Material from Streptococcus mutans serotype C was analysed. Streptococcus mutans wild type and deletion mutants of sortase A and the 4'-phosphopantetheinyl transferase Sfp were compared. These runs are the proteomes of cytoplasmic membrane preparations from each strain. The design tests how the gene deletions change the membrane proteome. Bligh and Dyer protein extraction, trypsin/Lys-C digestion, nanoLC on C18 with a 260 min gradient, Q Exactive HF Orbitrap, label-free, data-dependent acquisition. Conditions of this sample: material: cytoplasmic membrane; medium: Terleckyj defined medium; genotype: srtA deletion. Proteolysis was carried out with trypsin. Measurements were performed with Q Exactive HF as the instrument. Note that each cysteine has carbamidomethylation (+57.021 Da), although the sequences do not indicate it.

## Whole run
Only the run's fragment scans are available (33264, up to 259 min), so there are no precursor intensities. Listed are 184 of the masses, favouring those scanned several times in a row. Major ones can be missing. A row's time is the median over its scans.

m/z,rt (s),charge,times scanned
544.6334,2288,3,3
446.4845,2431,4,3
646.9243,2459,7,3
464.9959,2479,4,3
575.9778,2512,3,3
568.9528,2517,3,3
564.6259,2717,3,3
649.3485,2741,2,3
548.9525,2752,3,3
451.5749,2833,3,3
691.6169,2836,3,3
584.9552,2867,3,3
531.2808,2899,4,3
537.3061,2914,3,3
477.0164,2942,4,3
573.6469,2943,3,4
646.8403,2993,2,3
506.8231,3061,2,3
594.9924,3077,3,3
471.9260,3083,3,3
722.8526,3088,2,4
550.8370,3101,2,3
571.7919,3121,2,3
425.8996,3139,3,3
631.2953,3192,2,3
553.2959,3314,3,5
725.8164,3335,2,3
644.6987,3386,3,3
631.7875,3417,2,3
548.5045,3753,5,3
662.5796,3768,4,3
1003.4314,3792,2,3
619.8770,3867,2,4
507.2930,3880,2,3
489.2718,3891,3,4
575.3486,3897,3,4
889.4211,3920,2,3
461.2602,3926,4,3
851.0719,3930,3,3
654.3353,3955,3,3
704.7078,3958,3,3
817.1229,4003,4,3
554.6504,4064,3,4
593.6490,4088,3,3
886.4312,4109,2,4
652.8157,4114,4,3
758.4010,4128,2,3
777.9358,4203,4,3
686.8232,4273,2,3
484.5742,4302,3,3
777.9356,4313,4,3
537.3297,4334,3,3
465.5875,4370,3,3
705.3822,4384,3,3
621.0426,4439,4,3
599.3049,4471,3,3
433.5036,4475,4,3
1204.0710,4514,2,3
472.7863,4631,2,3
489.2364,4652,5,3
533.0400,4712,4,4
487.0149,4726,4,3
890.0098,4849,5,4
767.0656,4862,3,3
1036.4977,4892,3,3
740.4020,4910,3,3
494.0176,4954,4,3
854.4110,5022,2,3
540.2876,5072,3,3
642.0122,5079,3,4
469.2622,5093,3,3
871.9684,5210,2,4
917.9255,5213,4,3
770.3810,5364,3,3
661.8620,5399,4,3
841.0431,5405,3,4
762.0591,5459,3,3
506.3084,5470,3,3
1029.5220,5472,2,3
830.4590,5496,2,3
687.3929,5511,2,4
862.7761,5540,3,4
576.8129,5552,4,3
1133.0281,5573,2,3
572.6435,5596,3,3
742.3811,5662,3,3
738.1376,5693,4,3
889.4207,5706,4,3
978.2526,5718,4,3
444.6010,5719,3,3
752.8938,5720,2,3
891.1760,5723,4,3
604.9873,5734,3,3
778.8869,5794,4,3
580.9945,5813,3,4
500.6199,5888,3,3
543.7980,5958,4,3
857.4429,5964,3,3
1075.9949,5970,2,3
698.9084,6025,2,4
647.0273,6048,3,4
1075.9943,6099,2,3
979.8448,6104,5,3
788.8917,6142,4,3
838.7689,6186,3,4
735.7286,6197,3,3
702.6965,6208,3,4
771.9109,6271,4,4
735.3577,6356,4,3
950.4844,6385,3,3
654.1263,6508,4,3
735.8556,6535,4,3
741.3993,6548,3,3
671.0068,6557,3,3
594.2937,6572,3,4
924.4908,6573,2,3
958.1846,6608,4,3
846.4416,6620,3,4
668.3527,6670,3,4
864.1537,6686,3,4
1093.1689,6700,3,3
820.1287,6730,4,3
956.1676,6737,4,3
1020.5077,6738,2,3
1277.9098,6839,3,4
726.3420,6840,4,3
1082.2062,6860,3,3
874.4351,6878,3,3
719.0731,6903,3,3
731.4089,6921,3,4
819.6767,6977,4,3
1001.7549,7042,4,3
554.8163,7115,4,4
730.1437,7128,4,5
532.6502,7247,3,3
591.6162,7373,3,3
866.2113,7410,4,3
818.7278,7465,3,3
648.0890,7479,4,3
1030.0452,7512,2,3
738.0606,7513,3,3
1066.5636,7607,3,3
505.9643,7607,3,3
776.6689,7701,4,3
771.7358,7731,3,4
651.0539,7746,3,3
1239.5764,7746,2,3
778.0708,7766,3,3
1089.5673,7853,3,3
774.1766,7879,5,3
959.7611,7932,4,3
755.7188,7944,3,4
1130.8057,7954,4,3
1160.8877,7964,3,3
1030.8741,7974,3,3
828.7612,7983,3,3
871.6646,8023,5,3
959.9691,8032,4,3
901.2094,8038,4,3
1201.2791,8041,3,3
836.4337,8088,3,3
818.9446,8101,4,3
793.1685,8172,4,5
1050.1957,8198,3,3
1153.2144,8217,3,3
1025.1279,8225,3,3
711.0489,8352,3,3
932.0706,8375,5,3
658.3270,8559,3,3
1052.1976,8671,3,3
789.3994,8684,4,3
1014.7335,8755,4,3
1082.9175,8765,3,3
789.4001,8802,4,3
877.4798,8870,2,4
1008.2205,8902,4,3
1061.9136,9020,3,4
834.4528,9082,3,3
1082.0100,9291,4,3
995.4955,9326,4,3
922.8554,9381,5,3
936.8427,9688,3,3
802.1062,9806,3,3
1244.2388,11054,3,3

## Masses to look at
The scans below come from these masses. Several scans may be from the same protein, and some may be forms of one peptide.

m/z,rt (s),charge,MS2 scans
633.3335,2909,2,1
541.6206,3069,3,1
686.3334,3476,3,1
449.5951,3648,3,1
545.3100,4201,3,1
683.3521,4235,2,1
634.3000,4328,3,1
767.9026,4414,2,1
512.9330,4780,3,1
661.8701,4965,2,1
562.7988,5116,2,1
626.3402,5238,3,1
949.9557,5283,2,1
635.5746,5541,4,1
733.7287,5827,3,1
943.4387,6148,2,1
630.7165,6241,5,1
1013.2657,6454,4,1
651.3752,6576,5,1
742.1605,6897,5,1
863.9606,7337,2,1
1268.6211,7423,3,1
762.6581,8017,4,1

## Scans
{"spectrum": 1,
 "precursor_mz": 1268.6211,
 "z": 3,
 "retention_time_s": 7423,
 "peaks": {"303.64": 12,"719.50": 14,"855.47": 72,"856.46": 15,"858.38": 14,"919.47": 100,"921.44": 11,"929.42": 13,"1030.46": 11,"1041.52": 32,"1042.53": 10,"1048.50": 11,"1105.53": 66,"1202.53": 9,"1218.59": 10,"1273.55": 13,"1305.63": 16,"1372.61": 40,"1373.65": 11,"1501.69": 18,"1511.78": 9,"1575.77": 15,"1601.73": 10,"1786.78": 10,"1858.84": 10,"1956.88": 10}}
Candidate sequences: not identified

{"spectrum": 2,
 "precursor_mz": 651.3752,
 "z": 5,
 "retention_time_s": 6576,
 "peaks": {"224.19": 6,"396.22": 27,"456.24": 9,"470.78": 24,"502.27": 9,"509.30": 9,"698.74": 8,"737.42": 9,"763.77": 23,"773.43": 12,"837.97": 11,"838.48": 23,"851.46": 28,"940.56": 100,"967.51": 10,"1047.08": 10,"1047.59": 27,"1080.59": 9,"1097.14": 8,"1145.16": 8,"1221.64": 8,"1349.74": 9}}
Candidate sequences: {"VGN(+0.98)ALPLANIPVGTFIHNIELKPGKGAELIR": "50%", "VGNALPLANIPVGTFIHN(+0.98)IELKPGKGAELIR": "5%", "something unlisted": "45%"}
Ions assigned (first sequence):
940.56 y9
470.78 y9^2
1145.16 y21^2
763.77 y21^3
456.24 b5
737.42 b8 +PLA
851.46 b9 +N
396.22 int. PLAN
502.27 int. PVGTF

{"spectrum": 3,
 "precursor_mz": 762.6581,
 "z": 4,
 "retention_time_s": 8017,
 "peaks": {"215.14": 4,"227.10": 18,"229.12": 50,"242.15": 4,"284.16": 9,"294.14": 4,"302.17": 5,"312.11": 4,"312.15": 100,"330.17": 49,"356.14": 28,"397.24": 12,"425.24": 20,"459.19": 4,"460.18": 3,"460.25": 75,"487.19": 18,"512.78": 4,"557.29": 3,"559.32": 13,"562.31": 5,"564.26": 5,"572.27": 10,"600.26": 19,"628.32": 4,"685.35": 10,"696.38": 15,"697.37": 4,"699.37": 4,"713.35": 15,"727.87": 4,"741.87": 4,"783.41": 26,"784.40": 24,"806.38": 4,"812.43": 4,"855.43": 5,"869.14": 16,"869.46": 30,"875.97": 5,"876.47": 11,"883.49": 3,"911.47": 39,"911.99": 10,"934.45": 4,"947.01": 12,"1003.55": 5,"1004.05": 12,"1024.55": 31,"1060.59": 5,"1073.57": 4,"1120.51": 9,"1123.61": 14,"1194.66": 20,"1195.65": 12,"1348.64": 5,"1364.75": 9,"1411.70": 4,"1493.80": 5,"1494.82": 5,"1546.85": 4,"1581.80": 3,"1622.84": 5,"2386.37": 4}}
Candidate sequences: {"DLTIPEEMLLAAKEEGIAVLQSHVPTSR": "99%"}
Ions assigned:
460.25 y4
559.32 y5 +V
696.38 y6 +H
783.41 y7 +S
911.47 y8 +Q
1024.55 y9 +L
512.78 y9^2
1123.61 y10 +V
562.31 y10^2
1194.66 y11 +A
1364.75 y13 +GI
1493.80 y14 +E
1622.84 y15 +E
875.97 y16^2 +K
947.01 y18^2 +AA
1003.55 y19^2 +L
869.14 y24^3
229.12 b2 +DL
330.17 b3 +T
312.15 b3-18
425.24 b4-18
302.17 a3
215.14 int. LT
227.10 int. PE
242.15 int. LQ
356.14 int. PEE
487.19 int. PEEM
713.35 int. PEEMLL
1004.05 y19^2+i

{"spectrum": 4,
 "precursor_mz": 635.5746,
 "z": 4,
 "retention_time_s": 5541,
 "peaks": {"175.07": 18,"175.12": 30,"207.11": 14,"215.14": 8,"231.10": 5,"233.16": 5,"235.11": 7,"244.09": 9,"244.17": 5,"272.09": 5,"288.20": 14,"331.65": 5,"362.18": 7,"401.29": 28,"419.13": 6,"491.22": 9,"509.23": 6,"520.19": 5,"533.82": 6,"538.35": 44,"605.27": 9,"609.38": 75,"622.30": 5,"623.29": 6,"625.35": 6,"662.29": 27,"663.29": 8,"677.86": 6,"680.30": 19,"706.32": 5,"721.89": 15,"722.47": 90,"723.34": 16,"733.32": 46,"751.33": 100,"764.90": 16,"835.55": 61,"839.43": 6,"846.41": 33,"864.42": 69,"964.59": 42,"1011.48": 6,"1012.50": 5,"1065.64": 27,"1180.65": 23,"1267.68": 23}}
Candidate sequences: {"ELEHNGAIFSSSSDTEILAHLIR": "99%"}
Ions assigned:
175.12 y1 +R
288.20 y2 +I
401.29 y3 +L
538.35 y4 +H
609.38 y5 +A
722.47 y6 +L
835.55 y7 +I
964.59 y8 +E
1065.64 y9 +T
1180.65 y10 +D
1267.68 y11 +S
677.86 y12^2 +S
764.90 y14^2 +SS
509.23 b4
623.29 b5 +N
680.30 b6 +G
751.33 b7 +A
864.42 b8 +I
1011.48 b9 +F
625.35 y11-18^2
491.22 b4-18
605.27 b5-18
662.29 b6-18
663.29 b6-17
331.65 b6-18^2
733.32 b7-18
846.41 b8-18
215.14 a2
723.34 a7
175.07 int. SS
207.11 int. FS-28
231.10 int. TE
235.11 int. FS

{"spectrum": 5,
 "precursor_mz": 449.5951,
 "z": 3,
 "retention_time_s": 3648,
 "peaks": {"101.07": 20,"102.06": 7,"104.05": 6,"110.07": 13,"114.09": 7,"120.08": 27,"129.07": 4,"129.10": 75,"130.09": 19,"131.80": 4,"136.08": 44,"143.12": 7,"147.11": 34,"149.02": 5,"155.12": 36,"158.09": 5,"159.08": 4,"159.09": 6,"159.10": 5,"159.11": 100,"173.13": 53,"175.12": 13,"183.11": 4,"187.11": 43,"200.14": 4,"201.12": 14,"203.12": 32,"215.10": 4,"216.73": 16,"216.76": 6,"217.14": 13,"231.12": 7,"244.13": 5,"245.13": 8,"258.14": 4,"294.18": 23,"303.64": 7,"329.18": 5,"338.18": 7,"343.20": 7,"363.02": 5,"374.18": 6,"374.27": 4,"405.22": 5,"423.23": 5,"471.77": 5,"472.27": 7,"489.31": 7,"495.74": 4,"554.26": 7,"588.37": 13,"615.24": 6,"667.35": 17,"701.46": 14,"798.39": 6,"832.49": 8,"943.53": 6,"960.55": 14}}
Candidate sequences: {"SVTVQMLVDKVK": "99%"}
Ions assigned:
147.11 y1 +K
374.27 y3 +KV
489.31 y4 +D
588.37 y5 +V
701.46 y6 +L
832.49 y7 +M
960.55 y8 +Q
187.11 b2 +SV
129.10 y1-18
130.09 y1-17
943.53 y8-17
471.77 y8-18^2
159.11 a2
329.18 int. TVQ
343.20 int. VDK
101.07 Q immonium
104.05 M immonium
Probably mixed in: VMLMEFK (2+), giving b2 231.12, y2 294.18, y3 423.23, y4 554.26, y5 667.35, y6 798.39

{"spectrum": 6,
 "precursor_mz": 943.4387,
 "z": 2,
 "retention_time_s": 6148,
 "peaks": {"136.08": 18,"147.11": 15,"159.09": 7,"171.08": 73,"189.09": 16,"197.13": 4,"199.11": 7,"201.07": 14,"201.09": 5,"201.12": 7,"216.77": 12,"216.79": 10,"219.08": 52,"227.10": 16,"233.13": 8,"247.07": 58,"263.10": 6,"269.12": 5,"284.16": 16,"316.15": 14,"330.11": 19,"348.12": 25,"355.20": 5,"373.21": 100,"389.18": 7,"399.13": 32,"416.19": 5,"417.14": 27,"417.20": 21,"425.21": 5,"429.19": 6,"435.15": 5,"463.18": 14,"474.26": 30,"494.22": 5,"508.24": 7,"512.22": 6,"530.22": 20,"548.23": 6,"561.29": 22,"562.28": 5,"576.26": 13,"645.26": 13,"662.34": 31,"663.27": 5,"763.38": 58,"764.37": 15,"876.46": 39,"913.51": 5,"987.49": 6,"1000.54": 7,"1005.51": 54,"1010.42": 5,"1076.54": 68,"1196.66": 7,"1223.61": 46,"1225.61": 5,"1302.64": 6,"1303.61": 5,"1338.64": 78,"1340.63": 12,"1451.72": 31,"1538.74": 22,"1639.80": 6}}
Candidate sequences: {"N(+0.98)MTSLDFAEITTSTPEK": "99%"}
Ions assigned:
147.11 y1 +K
373.21 y3 +PE
474.26 y4 +T
561.29 y5 +S
662.34 y6 +T
763.38 y7 +T
876.46 y8 +I
1005.51 y9 +E
1076.54 y10 +A
1223.61 y11 +F
1338.64 y12 +D
1451.72 y13 +L
1538.74 y14 +S
1639.80 y15 +T
247.07 b2 +N(+0.98)M
348.12 b3 +T
435.15 b4 +S
548.23 b5 +L
663.27 b6 +D
355.20 y3-18
987.49 y9-18
330.11 b3-18
417.14 b4-18
530.22 b5-18
645.26 b6-18
219.08 a2
171.08 int. TS-18
189.09 int. TS
199.11 int. TP
201.09 int. AE
201.12 int. SL
227.10 int. PE
263.10 int. DF
316.15 int. SLD
417.20 int. TSLD
463.18 int. DFAE

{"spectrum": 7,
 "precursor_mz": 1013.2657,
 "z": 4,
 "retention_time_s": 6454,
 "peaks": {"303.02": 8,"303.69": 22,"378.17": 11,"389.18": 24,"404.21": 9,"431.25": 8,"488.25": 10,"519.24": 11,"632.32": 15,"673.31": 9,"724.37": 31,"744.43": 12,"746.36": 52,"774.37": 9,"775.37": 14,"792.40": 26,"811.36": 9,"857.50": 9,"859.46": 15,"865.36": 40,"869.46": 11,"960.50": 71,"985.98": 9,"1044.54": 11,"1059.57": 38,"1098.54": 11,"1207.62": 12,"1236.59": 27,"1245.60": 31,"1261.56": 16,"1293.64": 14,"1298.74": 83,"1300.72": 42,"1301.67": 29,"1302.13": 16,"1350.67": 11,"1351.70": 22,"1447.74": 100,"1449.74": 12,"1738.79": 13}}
Candidate sequences: none found

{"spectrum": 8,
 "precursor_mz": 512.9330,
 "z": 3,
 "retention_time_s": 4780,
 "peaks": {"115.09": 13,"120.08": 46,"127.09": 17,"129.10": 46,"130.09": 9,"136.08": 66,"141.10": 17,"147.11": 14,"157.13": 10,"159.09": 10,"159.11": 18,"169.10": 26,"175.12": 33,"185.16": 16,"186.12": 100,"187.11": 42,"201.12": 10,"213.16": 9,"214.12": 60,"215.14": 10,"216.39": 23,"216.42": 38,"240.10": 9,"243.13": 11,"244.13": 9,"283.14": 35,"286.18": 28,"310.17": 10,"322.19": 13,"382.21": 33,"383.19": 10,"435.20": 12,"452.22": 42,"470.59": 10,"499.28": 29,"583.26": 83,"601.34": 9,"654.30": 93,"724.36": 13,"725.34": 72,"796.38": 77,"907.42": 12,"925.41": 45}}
Candidate sequences: {"NVSVVIEAAAMNYR": "99%"}
Ions assigned:
175.12 y1 +R
452.22 y3 +NY
583.26 y4 +M
654.30 y5 +A
725.34 y6 +A
796.38 y7 +A
925.41 y8 +E
214.12 b2 +NV
499.28 b5 +SVV
435.20 y3-17
907.42 y8-18
283.14 b3-18
382.21 b4-18
383.19 b4-17
186.12 a2
159.11 int. VS-28
169.10 int. VS-18
185.16 int. VI-28
187.11 int. VS
213.16 int. VI
215.14 int. IE-28
243.13 int. IE
286.18 int. VSV
136.08 Y immonium

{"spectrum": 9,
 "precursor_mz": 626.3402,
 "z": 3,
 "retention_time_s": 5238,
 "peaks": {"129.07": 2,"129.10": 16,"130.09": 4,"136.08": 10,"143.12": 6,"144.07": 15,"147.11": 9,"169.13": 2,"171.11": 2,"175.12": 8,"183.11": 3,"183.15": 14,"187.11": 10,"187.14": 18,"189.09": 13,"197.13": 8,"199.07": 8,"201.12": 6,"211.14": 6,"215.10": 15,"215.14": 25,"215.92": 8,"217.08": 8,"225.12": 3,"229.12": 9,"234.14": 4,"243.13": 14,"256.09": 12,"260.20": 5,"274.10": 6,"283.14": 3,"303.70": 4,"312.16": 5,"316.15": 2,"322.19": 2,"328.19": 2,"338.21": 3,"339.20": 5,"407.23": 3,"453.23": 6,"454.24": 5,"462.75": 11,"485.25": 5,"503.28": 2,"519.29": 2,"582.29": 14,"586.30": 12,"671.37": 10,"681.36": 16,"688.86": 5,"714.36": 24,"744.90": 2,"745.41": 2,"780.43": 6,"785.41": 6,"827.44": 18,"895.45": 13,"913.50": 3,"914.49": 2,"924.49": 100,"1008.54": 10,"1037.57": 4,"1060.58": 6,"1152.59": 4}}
Candidate sequences: {"DTGLISEVFKNPANLEK picked at isotope +2": "98%"}
Ions assigned:
147.11 y1 +K
503.28 y4 +NLE
671.37 y6 +PA
785.41 y7 +N
913.50 y8 +K
1060.58 y9 +F
744.90 y13^2
217.08 b2 +DT
274.10 b3 +G
129.10 y1-18
130.09 y1-17
199.07 b2-18
256.09 b3-18
189.09 a2
745.41 y13^2+i

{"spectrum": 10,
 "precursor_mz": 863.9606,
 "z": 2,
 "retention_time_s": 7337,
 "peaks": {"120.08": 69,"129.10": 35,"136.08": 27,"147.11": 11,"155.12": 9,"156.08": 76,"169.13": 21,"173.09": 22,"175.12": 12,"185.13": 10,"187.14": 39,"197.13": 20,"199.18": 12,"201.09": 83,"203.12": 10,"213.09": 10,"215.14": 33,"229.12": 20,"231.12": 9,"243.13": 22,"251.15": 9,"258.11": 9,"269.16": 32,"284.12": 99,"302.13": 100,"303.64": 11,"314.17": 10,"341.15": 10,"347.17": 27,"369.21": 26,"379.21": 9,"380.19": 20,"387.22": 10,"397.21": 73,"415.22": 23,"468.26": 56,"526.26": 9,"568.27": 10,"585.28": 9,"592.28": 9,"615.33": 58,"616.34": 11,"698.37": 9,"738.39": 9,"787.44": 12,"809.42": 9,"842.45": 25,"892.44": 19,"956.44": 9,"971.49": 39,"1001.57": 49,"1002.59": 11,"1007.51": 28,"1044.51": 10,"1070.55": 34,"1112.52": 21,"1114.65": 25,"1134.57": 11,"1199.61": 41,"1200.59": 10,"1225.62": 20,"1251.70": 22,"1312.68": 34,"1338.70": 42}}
Candidate sequences: {"AETILEVENIFAQIH": "90%"}
Ions assigned:
156.08 y1 +H
269.16 y2 +I
468.26 y4 +AQ
615.33 y5 +F
842.45 y7 +NI
971.49 y8 +E
1070.55 y9 +V
1199.61 y10 +E
1312.68 y11 +L
201.09 b2 +AE
302.13 b3 +T
415.22 b4 +I
251.15 y2-18
379.21 y3-18
380.19 y3-17
284.12 b3-18
397.21 b4-18
738.39 b7-18
173.09 a2
387.22 a4
187.14 int. TI-28
197.13 int. TI-18
215.14 int. TI
229.12 int. EV
243.13 int. LE
347.17 int. FAQ
120.08 F immonium
Probably mixed in: RGELGENLENLIHITINGVATGLR (3+), giving y1 175.12, y8 787.44, y10 1001.57, b10 1112.52, y11 1114.65, b11 1225.62, b12 1338.70

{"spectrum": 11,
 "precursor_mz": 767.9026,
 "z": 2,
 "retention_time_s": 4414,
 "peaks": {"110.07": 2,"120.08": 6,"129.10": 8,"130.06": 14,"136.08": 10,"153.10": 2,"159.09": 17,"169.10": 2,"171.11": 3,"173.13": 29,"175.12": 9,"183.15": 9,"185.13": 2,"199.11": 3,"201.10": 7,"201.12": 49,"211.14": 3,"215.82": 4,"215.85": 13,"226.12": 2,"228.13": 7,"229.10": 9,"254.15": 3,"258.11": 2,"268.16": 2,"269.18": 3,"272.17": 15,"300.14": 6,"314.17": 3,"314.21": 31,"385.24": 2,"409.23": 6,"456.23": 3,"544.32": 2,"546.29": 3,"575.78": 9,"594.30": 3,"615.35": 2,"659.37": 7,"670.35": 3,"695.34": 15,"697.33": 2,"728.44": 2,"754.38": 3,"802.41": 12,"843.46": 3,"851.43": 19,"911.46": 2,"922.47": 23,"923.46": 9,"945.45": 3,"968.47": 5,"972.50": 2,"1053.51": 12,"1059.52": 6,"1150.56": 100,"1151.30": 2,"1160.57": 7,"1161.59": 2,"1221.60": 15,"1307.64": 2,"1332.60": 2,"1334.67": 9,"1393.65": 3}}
Candidate sequences: {"TVLAPMAGVTNSAFR": "99%"}
Ions assigned:
175.12 y1 +R
594.30 y5
695.34 y6 +T
851.43 y8 +GV
922.47 y9 +A
1053.51 y10 +M
1150.56 y11 +P
575.78 y11^2
1221.60 y12 +A
201.12 b2 +TV
314.21 b3 +L
385.24 b4 +A
173.13 a2
169.10 int. AP
185.13 int. LA
201.10 int. PM-28
228.13 int. AGV
229.10 int. PM
300.14 int. APM
456.23 int. PMAGV
120.08 F immonium

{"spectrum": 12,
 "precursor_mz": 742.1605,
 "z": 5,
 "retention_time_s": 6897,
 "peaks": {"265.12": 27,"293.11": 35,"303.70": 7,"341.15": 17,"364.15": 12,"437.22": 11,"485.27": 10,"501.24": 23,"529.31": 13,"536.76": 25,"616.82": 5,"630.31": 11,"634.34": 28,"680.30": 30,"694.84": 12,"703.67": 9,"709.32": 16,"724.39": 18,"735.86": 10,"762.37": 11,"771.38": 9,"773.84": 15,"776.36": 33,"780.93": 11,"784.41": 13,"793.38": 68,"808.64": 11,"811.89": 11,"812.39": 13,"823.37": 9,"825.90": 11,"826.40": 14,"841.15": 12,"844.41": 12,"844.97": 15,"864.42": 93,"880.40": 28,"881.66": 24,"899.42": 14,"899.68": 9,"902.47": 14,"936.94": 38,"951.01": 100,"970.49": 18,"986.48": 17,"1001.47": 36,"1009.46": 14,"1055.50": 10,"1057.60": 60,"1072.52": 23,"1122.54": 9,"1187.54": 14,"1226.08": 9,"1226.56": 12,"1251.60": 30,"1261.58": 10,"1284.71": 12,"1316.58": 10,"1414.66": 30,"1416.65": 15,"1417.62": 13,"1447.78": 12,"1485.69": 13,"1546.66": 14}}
Candidate sequences: {"LAYEIQDFREGLYHVINVETEDAHALNEFDR": "99%"}
Ions assigned:
437.22 y3 +FDR
680.30 y5 +NE
793.38 y6 +L
864.42 y7 +A
1001.47 y8 +H
501.24 y8^2
1072.52 y9 +A
536.76 y9^2
1187.54 y10 +D
1316.58 y11 +E
1417.62 y12 +T
709.32 y12^2
1546.66 y13 +E
773.84 y13^2
823.37 y14^2 +V
880.40 y15^2 +N
936.94 y16^2 +I
986.48 y17^2 +V
703.67 y18^3 +H
776.36 y6-17
1055.50 y9-17
1251.60 b21-18^2
265.12 int. YE-28
293.11 int. YE
364.15 int. AYE

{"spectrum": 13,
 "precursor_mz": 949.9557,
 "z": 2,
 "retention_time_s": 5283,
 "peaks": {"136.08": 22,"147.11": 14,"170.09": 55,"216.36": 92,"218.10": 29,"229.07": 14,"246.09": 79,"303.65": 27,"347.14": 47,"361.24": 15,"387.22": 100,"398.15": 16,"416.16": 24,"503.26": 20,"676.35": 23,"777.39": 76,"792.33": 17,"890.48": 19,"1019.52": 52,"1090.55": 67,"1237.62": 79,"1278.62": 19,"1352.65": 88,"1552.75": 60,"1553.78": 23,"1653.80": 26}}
Candidate sequences: {"NMTSLDFAEITTSTPE(+14.02)K": "85%", "something unlisted": "15%"}
Ions assigned:
147.11 y1 +K
387.22 y3 +PE(+14.02)
676.35 y6 +TST
777.39 y7 +T
890.48 y8 +I
1019.52 y9 +E
1090.55 y10 +A
1237.62 y11 +F
1352.65 y12 +D
1552.75 y14 +SL
1653.80 y15 +T
246.09 b2 +NM
347.14 b3 +T
229.07 b2-17
416.16 b4-18
792.33 b7-17
218.10 a2

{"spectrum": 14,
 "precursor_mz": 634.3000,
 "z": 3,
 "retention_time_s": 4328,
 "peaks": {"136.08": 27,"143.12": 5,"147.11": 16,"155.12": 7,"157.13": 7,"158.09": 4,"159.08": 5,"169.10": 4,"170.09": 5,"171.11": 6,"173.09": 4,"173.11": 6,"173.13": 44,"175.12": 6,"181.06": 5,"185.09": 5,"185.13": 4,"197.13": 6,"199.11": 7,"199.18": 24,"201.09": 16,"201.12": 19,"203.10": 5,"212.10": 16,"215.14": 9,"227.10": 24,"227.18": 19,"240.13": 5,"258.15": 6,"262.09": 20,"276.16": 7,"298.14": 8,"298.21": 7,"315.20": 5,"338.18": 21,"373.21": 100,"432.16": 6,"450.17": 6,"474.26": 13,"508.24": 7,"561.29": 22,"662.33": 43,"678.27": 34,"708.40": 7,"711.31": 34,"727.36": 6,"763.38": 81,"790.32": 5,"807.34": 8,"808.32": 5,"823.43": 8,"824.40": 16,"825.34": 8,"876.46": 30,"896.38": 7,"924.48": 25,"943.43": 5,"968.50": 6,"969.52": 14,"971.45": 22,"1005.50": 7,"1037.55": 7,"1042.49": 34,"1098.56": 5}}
Against scan 6, this peptide measures about 15.02 Da heavier. Recurring here: scan 6's y1, y3, y4, y5, y6, y7, y8 and y9. Moved by the same mass: that scan's b2 to 262.09, b4 to 450.17, b6 to 678.27.
Candidate sequences: {"NM(+15.99)TSLDFAEITTSTPEK": "99%"}
Ions assigned:
147.11 y1 +K
276.16 y2 +E
373.21 y3 +P
474.26 y4 +T
561.29 y5 +S
662.33 y6 +T
763.38 y7 +T
876.46 y8 +I
1005.50 y9 +E
262.09 b2 +NM(+15.99)
450.17 b4 +TS
678.27 b6 +LD
825.34 b7 +F
896.38 b8 +A
258.15 y2-18
432.16 b4-18
807.34 b7-18
808.32 b7-17
171.11 int. TP-28
173.09 int. AE-28
173.13 int. SL-28
185.09 int. TT-18
197.13 int. IT-18
199.11 int. TP
201.09 int. AE
201.12 int. SL
203.10 int. TT
215.14 int. IT
227.10 int. PE

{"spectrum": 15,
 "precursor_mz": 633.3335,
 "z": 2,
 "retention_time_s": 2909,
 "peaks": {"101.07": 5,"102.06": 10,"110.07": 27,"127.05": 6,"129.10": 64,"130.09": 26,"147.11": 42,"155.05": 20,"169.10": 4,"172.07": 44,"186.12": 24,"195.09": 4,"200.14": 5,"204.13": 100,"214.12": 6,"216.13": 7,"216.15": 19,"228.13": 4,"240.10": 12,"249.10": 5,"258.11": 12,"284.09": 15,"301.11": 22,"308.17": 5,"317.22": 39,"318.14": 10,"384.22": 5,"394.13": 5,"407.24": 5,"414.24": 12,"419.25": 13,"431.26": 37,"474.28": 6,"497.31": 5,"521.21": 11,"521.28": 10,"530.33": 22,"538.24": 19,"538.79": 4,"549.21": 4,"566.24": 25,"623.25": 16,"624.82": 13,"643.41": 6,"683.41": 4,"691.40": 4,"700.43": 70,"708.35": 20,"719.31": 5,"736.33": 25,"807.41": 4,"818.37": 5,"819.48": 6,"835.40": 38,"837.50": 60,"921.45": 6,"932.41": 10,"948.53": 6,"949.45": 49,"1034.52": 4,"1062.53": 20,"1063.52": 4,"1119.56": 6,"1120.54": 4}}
Candidate sequences: {"GNEQHGLVNLGK": "99%"}
Ions assigned:
147.11 y1 +K
204.13 y2 +G
317.22 y3 +L
431.26 y4 +N
530.33 y5 +V
643.41 y6 +L
700.43 y7 +G
837.50 y8 +H
419.25 y8^2
172.07 b2 +GN
301.11 b3 +E
566.24 b5 +QH
623.25 b6 +G
736.33 b7 +L
835.40 b8 +V
949.45 b9 +N
1062.53 b10 +L
1119.56 b11 +G
129.10 y1-18
130.09 y1-17
186.12 y2-18
414.24 y4-17
683.41 y7-17
948.53 y9-17
538.79 y10-18^2
155.05 b2-17
284.09 b3-17
549.21 b5-17
719.31 b7-17
818.37 b8-17
932.41 b9-17
538.24 a5
708.35 a7
807.41 a8
921.45 a9
624.82 parent-17^2
195.09 int. HG
200.14 int. NL-28
214.12 int. VN
228.13 int. NL
240.10 int. EQ-18
258.11 int. EQ
308.17 int. HGL
384.22 int. GLVN
407.24 int. HGLV
101.07 Q immonium
102.06 E immonium
110.07 H immonium

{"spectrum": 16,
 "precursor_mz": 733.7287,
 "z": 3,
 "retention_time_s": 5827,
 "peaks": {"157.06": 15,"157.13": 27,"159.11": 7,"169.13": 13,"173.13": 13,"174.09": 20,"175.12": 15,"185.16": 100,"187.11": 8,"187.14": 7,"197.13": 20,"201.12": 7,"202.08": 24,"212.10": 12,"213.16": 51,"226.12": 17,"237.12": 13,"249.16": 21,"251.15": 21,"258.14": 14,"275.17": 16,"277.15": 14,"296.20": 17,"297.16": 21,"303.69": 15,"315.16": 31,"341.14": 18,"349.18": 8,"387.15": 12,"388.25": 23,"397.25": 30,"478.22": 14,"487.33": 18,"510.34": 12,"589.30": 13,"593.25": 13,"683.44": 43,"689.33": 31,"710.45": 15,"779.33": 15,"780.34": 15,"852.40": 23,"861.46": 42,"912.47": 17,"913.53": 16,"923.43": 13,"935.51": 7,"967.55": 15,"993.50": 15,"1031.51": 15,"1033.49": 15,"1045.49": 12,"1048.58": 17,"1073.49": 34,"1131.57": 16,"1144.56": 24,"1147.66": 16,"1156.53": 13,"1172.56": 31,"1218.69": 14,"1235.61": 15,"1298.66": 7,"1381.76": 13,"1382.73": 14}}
Candidate sequences: none found

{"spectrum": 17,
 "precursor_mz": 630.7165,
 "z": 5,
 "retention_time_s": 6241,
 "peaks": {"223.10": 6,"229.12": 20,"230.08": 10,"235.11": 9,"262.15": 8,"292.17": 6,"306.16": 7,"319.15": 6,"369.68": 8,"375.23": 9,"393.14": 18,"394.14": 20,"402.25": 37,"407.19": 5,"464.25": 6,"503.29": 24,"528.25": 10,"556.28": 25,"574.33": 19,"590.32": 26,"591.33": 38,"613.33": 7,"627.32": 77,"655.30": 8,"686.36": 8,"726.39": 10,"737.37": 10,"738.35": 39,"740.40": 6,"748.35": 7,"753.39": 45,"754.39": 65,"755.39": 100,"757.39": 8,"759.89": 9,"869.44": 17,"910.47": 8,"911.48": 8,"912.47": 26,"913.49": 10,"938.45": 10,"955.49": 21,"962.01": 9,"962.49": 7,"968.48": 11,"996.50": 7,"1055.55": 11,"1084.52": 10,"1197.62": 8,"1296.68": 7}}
Candidate sequences: {"YKDFTENTDIVYGVHAVIESLQANTGHK": "90%"}
Ions assigned:
556.28 y5
627.32 y6 +A
755.39 y7 +Q
955.49 y9 +SL
1084.52 y10 +E
1197.62 y11 +I
1296.68 y12 +V
912.47 y17^2
962.01 y18^2 +V
292.17 b2 +YK
407.19 b3 +D
655.30 b5 +FT
737.37 y7-18
738.35 y7-17
369.68 y7-17^2
938.45 y9-17
319.15 b5-18^2
229.12 int. DI

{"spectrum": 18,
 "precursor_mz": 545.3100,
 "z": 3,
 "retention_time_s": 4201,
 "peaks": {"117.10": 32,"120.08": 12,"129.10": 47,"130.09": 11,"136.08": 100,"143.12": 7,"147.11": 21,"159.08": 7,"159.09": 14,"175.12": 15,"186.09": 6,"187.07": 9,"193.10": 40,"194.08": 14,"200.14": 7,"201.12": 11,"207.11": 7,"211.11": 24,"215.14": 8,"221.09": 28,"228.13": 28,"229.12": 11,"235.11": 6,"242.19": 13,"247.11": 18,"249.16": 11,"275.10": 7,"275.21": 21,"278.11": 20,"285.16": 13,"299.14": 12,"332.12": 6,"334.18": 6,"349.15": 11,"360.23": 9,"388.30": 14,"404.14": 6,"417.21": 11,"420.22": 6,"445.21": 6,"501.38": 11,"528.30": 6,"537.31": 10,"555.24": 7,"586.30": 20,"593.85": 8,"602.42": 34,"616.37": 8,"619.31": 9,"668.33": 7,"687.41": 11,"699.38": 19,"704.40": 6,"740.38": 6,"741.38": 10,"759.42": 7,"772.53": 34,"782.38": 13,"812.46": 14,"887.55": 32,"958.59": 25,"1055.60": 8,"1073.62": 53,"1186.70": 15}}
Candidate sequences: {"VQGYIDADGLTLLKK": "99%"}
Ions assigned:
147.11 y1 +K
275.21 y2 +K
602.42 y5 +TLL
772.53 y7 +GL
887.55 y8 +D
958.59 y9 +A
1073.62 y10 +D
537.31 y10^2
1186.70 y11 +I
593.85 y11^2
228.13 b2 +VQ
285.16 b3 +G
129.10 y1-18
130.09 y1-17
1055.60 y10-18
211.11 b2-17
200.14 a2
159.08 int. DA-28
186.09 int. QG
187.07 int. DA
193.10 int. GY-28
201.12 int. ID-28
215.14 int. LT
221.09 int. GY
229.12 int. ID
242.19 int. LK
334.18 int. GYI
349.15 int. QGY
136.08 Y immonium

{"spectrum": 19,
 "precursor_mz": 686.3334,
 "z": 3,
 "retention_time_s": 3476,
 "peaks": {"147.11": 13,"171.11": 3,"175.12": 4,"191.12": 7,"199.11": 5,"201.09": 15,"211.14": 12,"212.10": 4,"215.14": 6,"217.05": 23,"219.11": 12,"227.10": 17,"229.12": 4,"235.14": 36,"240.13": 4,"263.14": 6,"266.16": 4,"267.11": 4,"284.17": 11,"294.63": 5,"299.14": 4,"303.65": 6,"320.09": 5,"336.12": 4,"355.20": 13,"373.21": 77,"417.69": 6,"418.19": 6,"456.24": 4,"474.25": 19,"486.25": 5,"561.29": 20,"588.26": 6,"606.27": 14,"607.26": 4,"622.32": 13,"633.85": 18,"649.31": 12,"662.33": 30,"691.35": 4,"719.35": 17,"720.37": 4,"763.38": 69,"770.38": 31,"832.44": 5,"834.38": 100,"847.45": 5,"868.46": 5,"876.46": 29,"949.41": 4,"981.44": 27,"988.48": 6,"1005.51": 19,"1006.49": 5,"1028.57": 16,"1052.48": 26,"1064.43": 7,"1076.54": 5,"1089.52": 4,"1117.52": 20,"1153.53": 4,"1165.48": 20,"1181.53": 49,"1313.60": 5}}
Relative to scan 14, this peptide measures about 156.10 Da heavier. Recurring here: that scan's y1, y3, y4, y5, y6, y7, y8 and y9. Moved by the same mass: that scan's b2 to 418.19 (b3 here), b4 to 606.27 (b5 here), b6 to 834.38 (b7 here), b7 to 981.44 (b8 here), b8 to 1052.48 (b9 here).
Candidate sequences: {"RNM(+15.99)TSLDFAEITTSTPEK": "99%"}
Ions assigned:
147.11 y1 +K
373.21 y3 +PE
474.25 y4 +T
561.29 y5 +S
662.33 y6 +T
763.38 y7 +T
876.46 y8 +I
1005.51 y9 +E
1076.54 y10 +A
418.19 b3 +RNM(+15.99)
606.27 b5 +TS
719.35 b6 +L
834.38 b7 +D
417.69 b7^2
981.44 b8 +F
1052.48 b9 +A
1181.53 b10 +E
456.24 y4-18
229.12 y4-17^2
988.48 y9-17
201.09 b3-17^2
588.26 b5-18
294.63 b5-18^2
770.38 b7-64
1117.52 b10-64
1153.53 a10
171.11 int. TP-28
191.12 int. FA-28
199.11 int. TP
215.14 int. IT
219.11 int. FA
227.10 int. PE
336.12 int. M(+15.99)TS

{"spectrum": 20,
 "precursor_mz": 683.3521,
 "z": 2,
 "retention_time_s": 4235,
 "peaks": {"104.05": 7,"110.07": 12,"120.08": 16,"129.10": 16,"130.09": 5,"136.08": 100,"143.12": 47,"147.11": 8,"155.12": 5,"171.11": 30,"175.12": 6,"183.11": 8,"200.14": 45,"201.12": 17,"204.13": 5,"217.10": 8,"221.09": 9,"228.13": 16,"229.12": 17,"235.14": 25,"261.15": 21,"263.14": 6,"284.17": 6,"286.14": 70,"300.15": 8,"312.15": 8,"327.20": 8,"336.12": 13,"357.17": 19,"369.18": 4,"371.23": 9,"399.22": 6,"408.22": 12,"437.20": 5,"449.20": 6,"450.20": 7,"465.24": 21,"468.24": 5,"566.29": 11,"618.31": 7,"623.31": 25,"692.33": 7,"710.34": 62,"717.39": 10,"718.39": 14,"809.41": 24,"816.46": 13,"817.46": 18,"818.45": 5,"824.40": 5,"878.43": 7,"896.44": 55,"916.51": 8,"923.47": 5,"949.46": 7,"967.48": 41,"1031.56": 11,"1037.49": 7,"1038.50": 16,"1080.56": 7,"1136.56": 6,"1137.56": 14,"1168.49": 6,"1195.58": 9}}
Candidate sequences: {"GIDLASVSGTGFGGK": "99%"}
Ions assigned:
147.11 y1 +K
204.13 y2 +G
261.15 y3 +G
408.22 y4 +F
465.24 y5 +G
566.29 y6 +T
623.31 y7 +G
710.34 y8 +S
809.41 y9 +V
896.44 y10 +S
967.48 y11 +A
1080.56 y12 +L
171.11 b2 +GI
286.14 b3 +D
399.22 b4 +L
129.10 y1-18
130.09 y1-17
692.33 y8-18
878.43 y10-18
949.46 y11-18
143.12 a2
371.23 a4
201.12 int. ID-28
229.12 int. ID
300.15 int. DLA
120.08 F immonium

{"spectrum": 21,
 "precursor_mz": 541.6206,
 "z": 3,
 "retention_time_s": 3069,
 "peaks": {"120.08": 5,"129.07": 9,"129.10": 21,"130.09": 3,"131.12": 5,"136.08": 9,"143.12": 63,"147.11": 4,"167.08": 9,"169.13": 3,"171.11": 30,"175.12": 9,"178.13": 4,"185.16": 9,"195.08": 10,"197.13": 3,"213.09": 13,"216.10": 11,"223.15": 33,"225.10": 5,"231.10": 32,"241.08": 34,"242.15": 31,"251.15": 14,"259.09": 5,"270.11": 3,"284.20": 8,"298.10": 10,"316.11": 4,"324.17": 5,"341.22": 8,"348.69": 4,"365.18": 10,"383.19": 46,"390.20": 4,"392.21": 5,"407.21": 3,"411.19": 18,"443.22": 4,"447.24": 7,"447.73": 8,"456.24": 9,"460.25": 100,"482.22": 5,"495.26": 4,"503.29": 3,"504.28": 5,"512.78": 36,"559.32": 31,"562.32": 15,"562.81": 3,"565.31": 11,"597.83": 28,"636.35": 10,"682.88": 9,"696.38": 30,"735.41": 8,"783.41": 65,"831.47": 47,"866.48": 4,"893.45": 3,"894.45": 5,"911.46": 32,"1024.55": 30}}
Against scan 3, the neutral mass is about 1424.76 Da lighter. The peaks in common include scan 3's y4, y5, y6, y7, y8, y9, y9^2 and y10^2.
Candidate sequences: {"EEGIAVLQSHVPTSR": "99%"}
Ions assigned:
175.12 y1 +R
460.25 y4 +PTS
559.32 y5 +V
696.38 y6 +H
348.69 y6^2
783.41 y7 +S
392.21 y7^2
911.46 y8 +Q
456.24 y8^2
1024.55 y9 +L
512.78 y9^2
562.32 y10^2 +V
597.83 y11^2 +A
682.88 y13^2 +GI
259.09 b2 +EE
316.11 b3 +G
443.22 y4-17
893.45 y8-18
894.45 y8-17
447.24 y8-18^2
447.73 y8-17^2
241.08 b2-18
298.10 b3-18
411.19 b4-18
482.22 b5-18
231.10 a2
143.12 int. GI-28
169.13 int. VP-28
171.11 int. GI
197.13 int. VP
216.10 int. QS
225.10 int. SH
242.15 int. LQ
284.20 int. IAV
324.17 int. SHV
341.22 int. VLQ

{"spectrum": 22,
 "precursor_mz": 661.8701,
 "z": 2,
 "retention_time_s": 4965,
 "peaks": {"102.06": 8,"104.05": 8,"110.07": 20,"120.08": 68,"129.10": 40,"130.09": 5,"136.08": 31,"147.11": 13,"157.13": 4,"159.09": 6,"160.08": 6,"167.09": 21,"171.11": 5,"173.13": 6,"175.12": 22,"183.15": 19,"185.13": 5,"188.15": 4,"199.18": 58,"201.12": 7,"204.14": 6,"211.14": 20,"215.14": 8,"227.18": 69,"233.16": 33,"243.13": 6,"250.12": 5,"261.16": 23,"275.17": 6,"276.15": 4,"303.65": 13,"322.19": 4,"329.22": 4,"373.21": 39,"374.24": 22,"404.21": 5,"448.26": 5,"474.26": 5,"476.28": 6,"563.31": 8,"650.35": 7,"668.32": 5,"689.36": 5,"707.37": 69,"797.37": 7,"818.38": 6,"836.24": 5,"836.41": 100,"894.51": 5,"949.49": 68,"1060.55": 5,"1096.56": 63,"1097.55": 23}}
Candidate sequences: {"LLFLEGSSLTSR": "99%"}
Ions assigned:
175.12 y1 +R
476.28 y4 +LTS
563.31 y5 +S
650.35 y6 +S
707.37 y7 +G
836.41 y8 +E
949.49 y9 +L
1096.56 y10 +F
227.18 b2 +LL
374.24 b3 +F
199.18 a2
173.13 int. SL-28
201.12 int. SL
215.14 int. LT
233.16 int. LF-28
243.13 int. LE
261.16 int. LF
102.06 E immonium
120.08 F immonium

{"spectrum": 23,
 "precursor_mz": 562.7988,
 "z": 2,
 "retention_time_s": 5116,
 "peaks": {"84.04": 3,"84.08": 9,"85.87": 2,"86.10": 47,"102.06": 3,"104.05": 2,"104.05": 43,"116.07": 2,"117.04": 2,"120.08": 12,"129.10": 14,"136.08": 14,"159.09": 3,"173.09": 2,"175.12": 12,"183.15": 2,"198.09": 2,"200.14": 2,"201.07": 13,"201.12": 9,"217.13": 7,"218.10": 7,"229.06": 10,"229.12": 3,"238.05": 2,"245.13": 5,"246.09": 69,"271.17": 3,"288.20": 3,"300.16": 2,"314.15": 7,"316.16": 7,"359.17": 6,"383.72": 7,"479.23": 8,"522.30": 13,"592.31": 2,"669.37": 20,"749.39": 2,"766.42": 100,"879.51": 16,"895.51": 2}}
Candidate sequences: {"MNLPFAYIR": "99%"}
Ions assigned:
175.12 y1 +R
288.20 y2 +I
522.30 y4 +AY
669.37 y5 +F
766.42 y6 +P
383.72 y6^2
879.51 y7 +L
246.09 b2 +MN
359.17 b3 +L
271.17 y2-17
749.39 y6-17
229.06 b2-17
218.10 a2
217.13 int. PF-28
245.13 int. PF
316.16 int. PFA
479.23 int. PFAY
592.31 int. PFAYI
86.10 L/I immonium
104.05 M immonium
120.08 F immonium
136.08 Y immonium

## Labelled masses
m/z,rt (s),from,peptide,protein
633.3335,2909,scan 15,GNEQHGLVNLGK,rplB
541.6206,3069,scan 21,EEGIAVLQSHVPTSR,hprK
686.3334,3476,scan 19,RNM(+15.99)TSLDFAEITTSTPEK,rplB
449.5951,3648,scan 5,SVTVQMLVDKVK,hprK
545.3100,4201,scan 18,VQGYIDADGLTLLKK,pyrE
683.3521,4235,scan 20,GIDLASVSGTGFGGK,Dihydrolipoamide acetyltransferase component of pyruvate dehydrogenase complex (A0AAX1K1P2)
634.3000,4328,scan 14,NM(+15.99)TSLDFAEITTSTPEK,rplB
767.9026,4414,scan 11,TVLAPMAGVTNSAFR,tRNA-dihydrouridine synthase (Q8DW83)
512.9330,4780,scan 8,NVSVVIEAAAMNYR,hprK
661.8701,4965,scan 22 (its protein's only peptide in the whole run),LLFLEGSSLTSR,ATP-grasp domain-containing protein (A0AAX1K1I8) (rests on one peptide)
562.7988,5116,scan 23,MNLPFAYIR,pyrE
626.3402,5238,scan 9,DTGLISEVFKNPANLEK picked at isotope +2,purF
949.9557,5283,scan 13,NMTSLDFAEITTSTPE(+14.02)K,rplB
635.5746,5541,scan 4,ELEHNGAIFSSSSDTEILAHLIR,purF
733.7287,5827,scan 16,unlabelled,-
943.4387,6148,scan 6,N(+0.98)MTSLDFAEITTSTPEK,rplB
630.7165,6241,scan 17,YKDFTENTDIVYGVHAVIESLQANTGHK,a variant or close relative of rlmB
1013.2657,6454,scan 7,unlabelled,-
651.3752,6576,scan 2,VGN(+0.98)ALPLANIPVGTFIHNIELKPGKGAELIR (only a guess),"rplB, if the peptide is right"
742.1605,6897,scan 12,LAYEIQDFREGLYHVINVETEDAHALNEFDR,rpsF
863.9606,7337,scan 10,AETILEVENIFAQIH,tRNA-dihydrouridine synthase (Q8DW83)
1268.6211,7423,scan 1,unlabelled,-
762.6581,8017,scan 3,DLTIPEEMLLAAKEEGIAVLQSHVPTSR,hprK

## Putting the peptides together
- Scans 3, 5, 8 and 21: 4 peptides of HPr kinase/phosphorylase (hprK, Q9ZA56). These scans cover residues 2-13, 91-118 and 270-283 of its 311 residues.
- Scans 4 and 9: 2 peptides of Amidophosphoribosyltransferase (purF, A0AAX1K2K2). These scans cover residues 57-73 and 125-147 of its 479 residues.
- Scans 6, 13, 14, 15 and 19: 3 peptides of Large ribosomal subunit protein uL2 (rplB, A0AAX1K108). These scans cover residues 14-31 and 196-207 of its 277 residues. Scan 2 may belong here too.
- Scans 10 and 11: 2 peptides of tRNA-dihydrouridine synthase (SMU_187c, Q8DW83). These scans cover residues 19-33 and 311-325 of its 325 residues.
- Scans 18 and 23: 2 peptides of Orotate phosphoribosyltransferase (pyrE, Q8DTV2). These scans cover residues 88-96 and 185-199 of its 209 residues.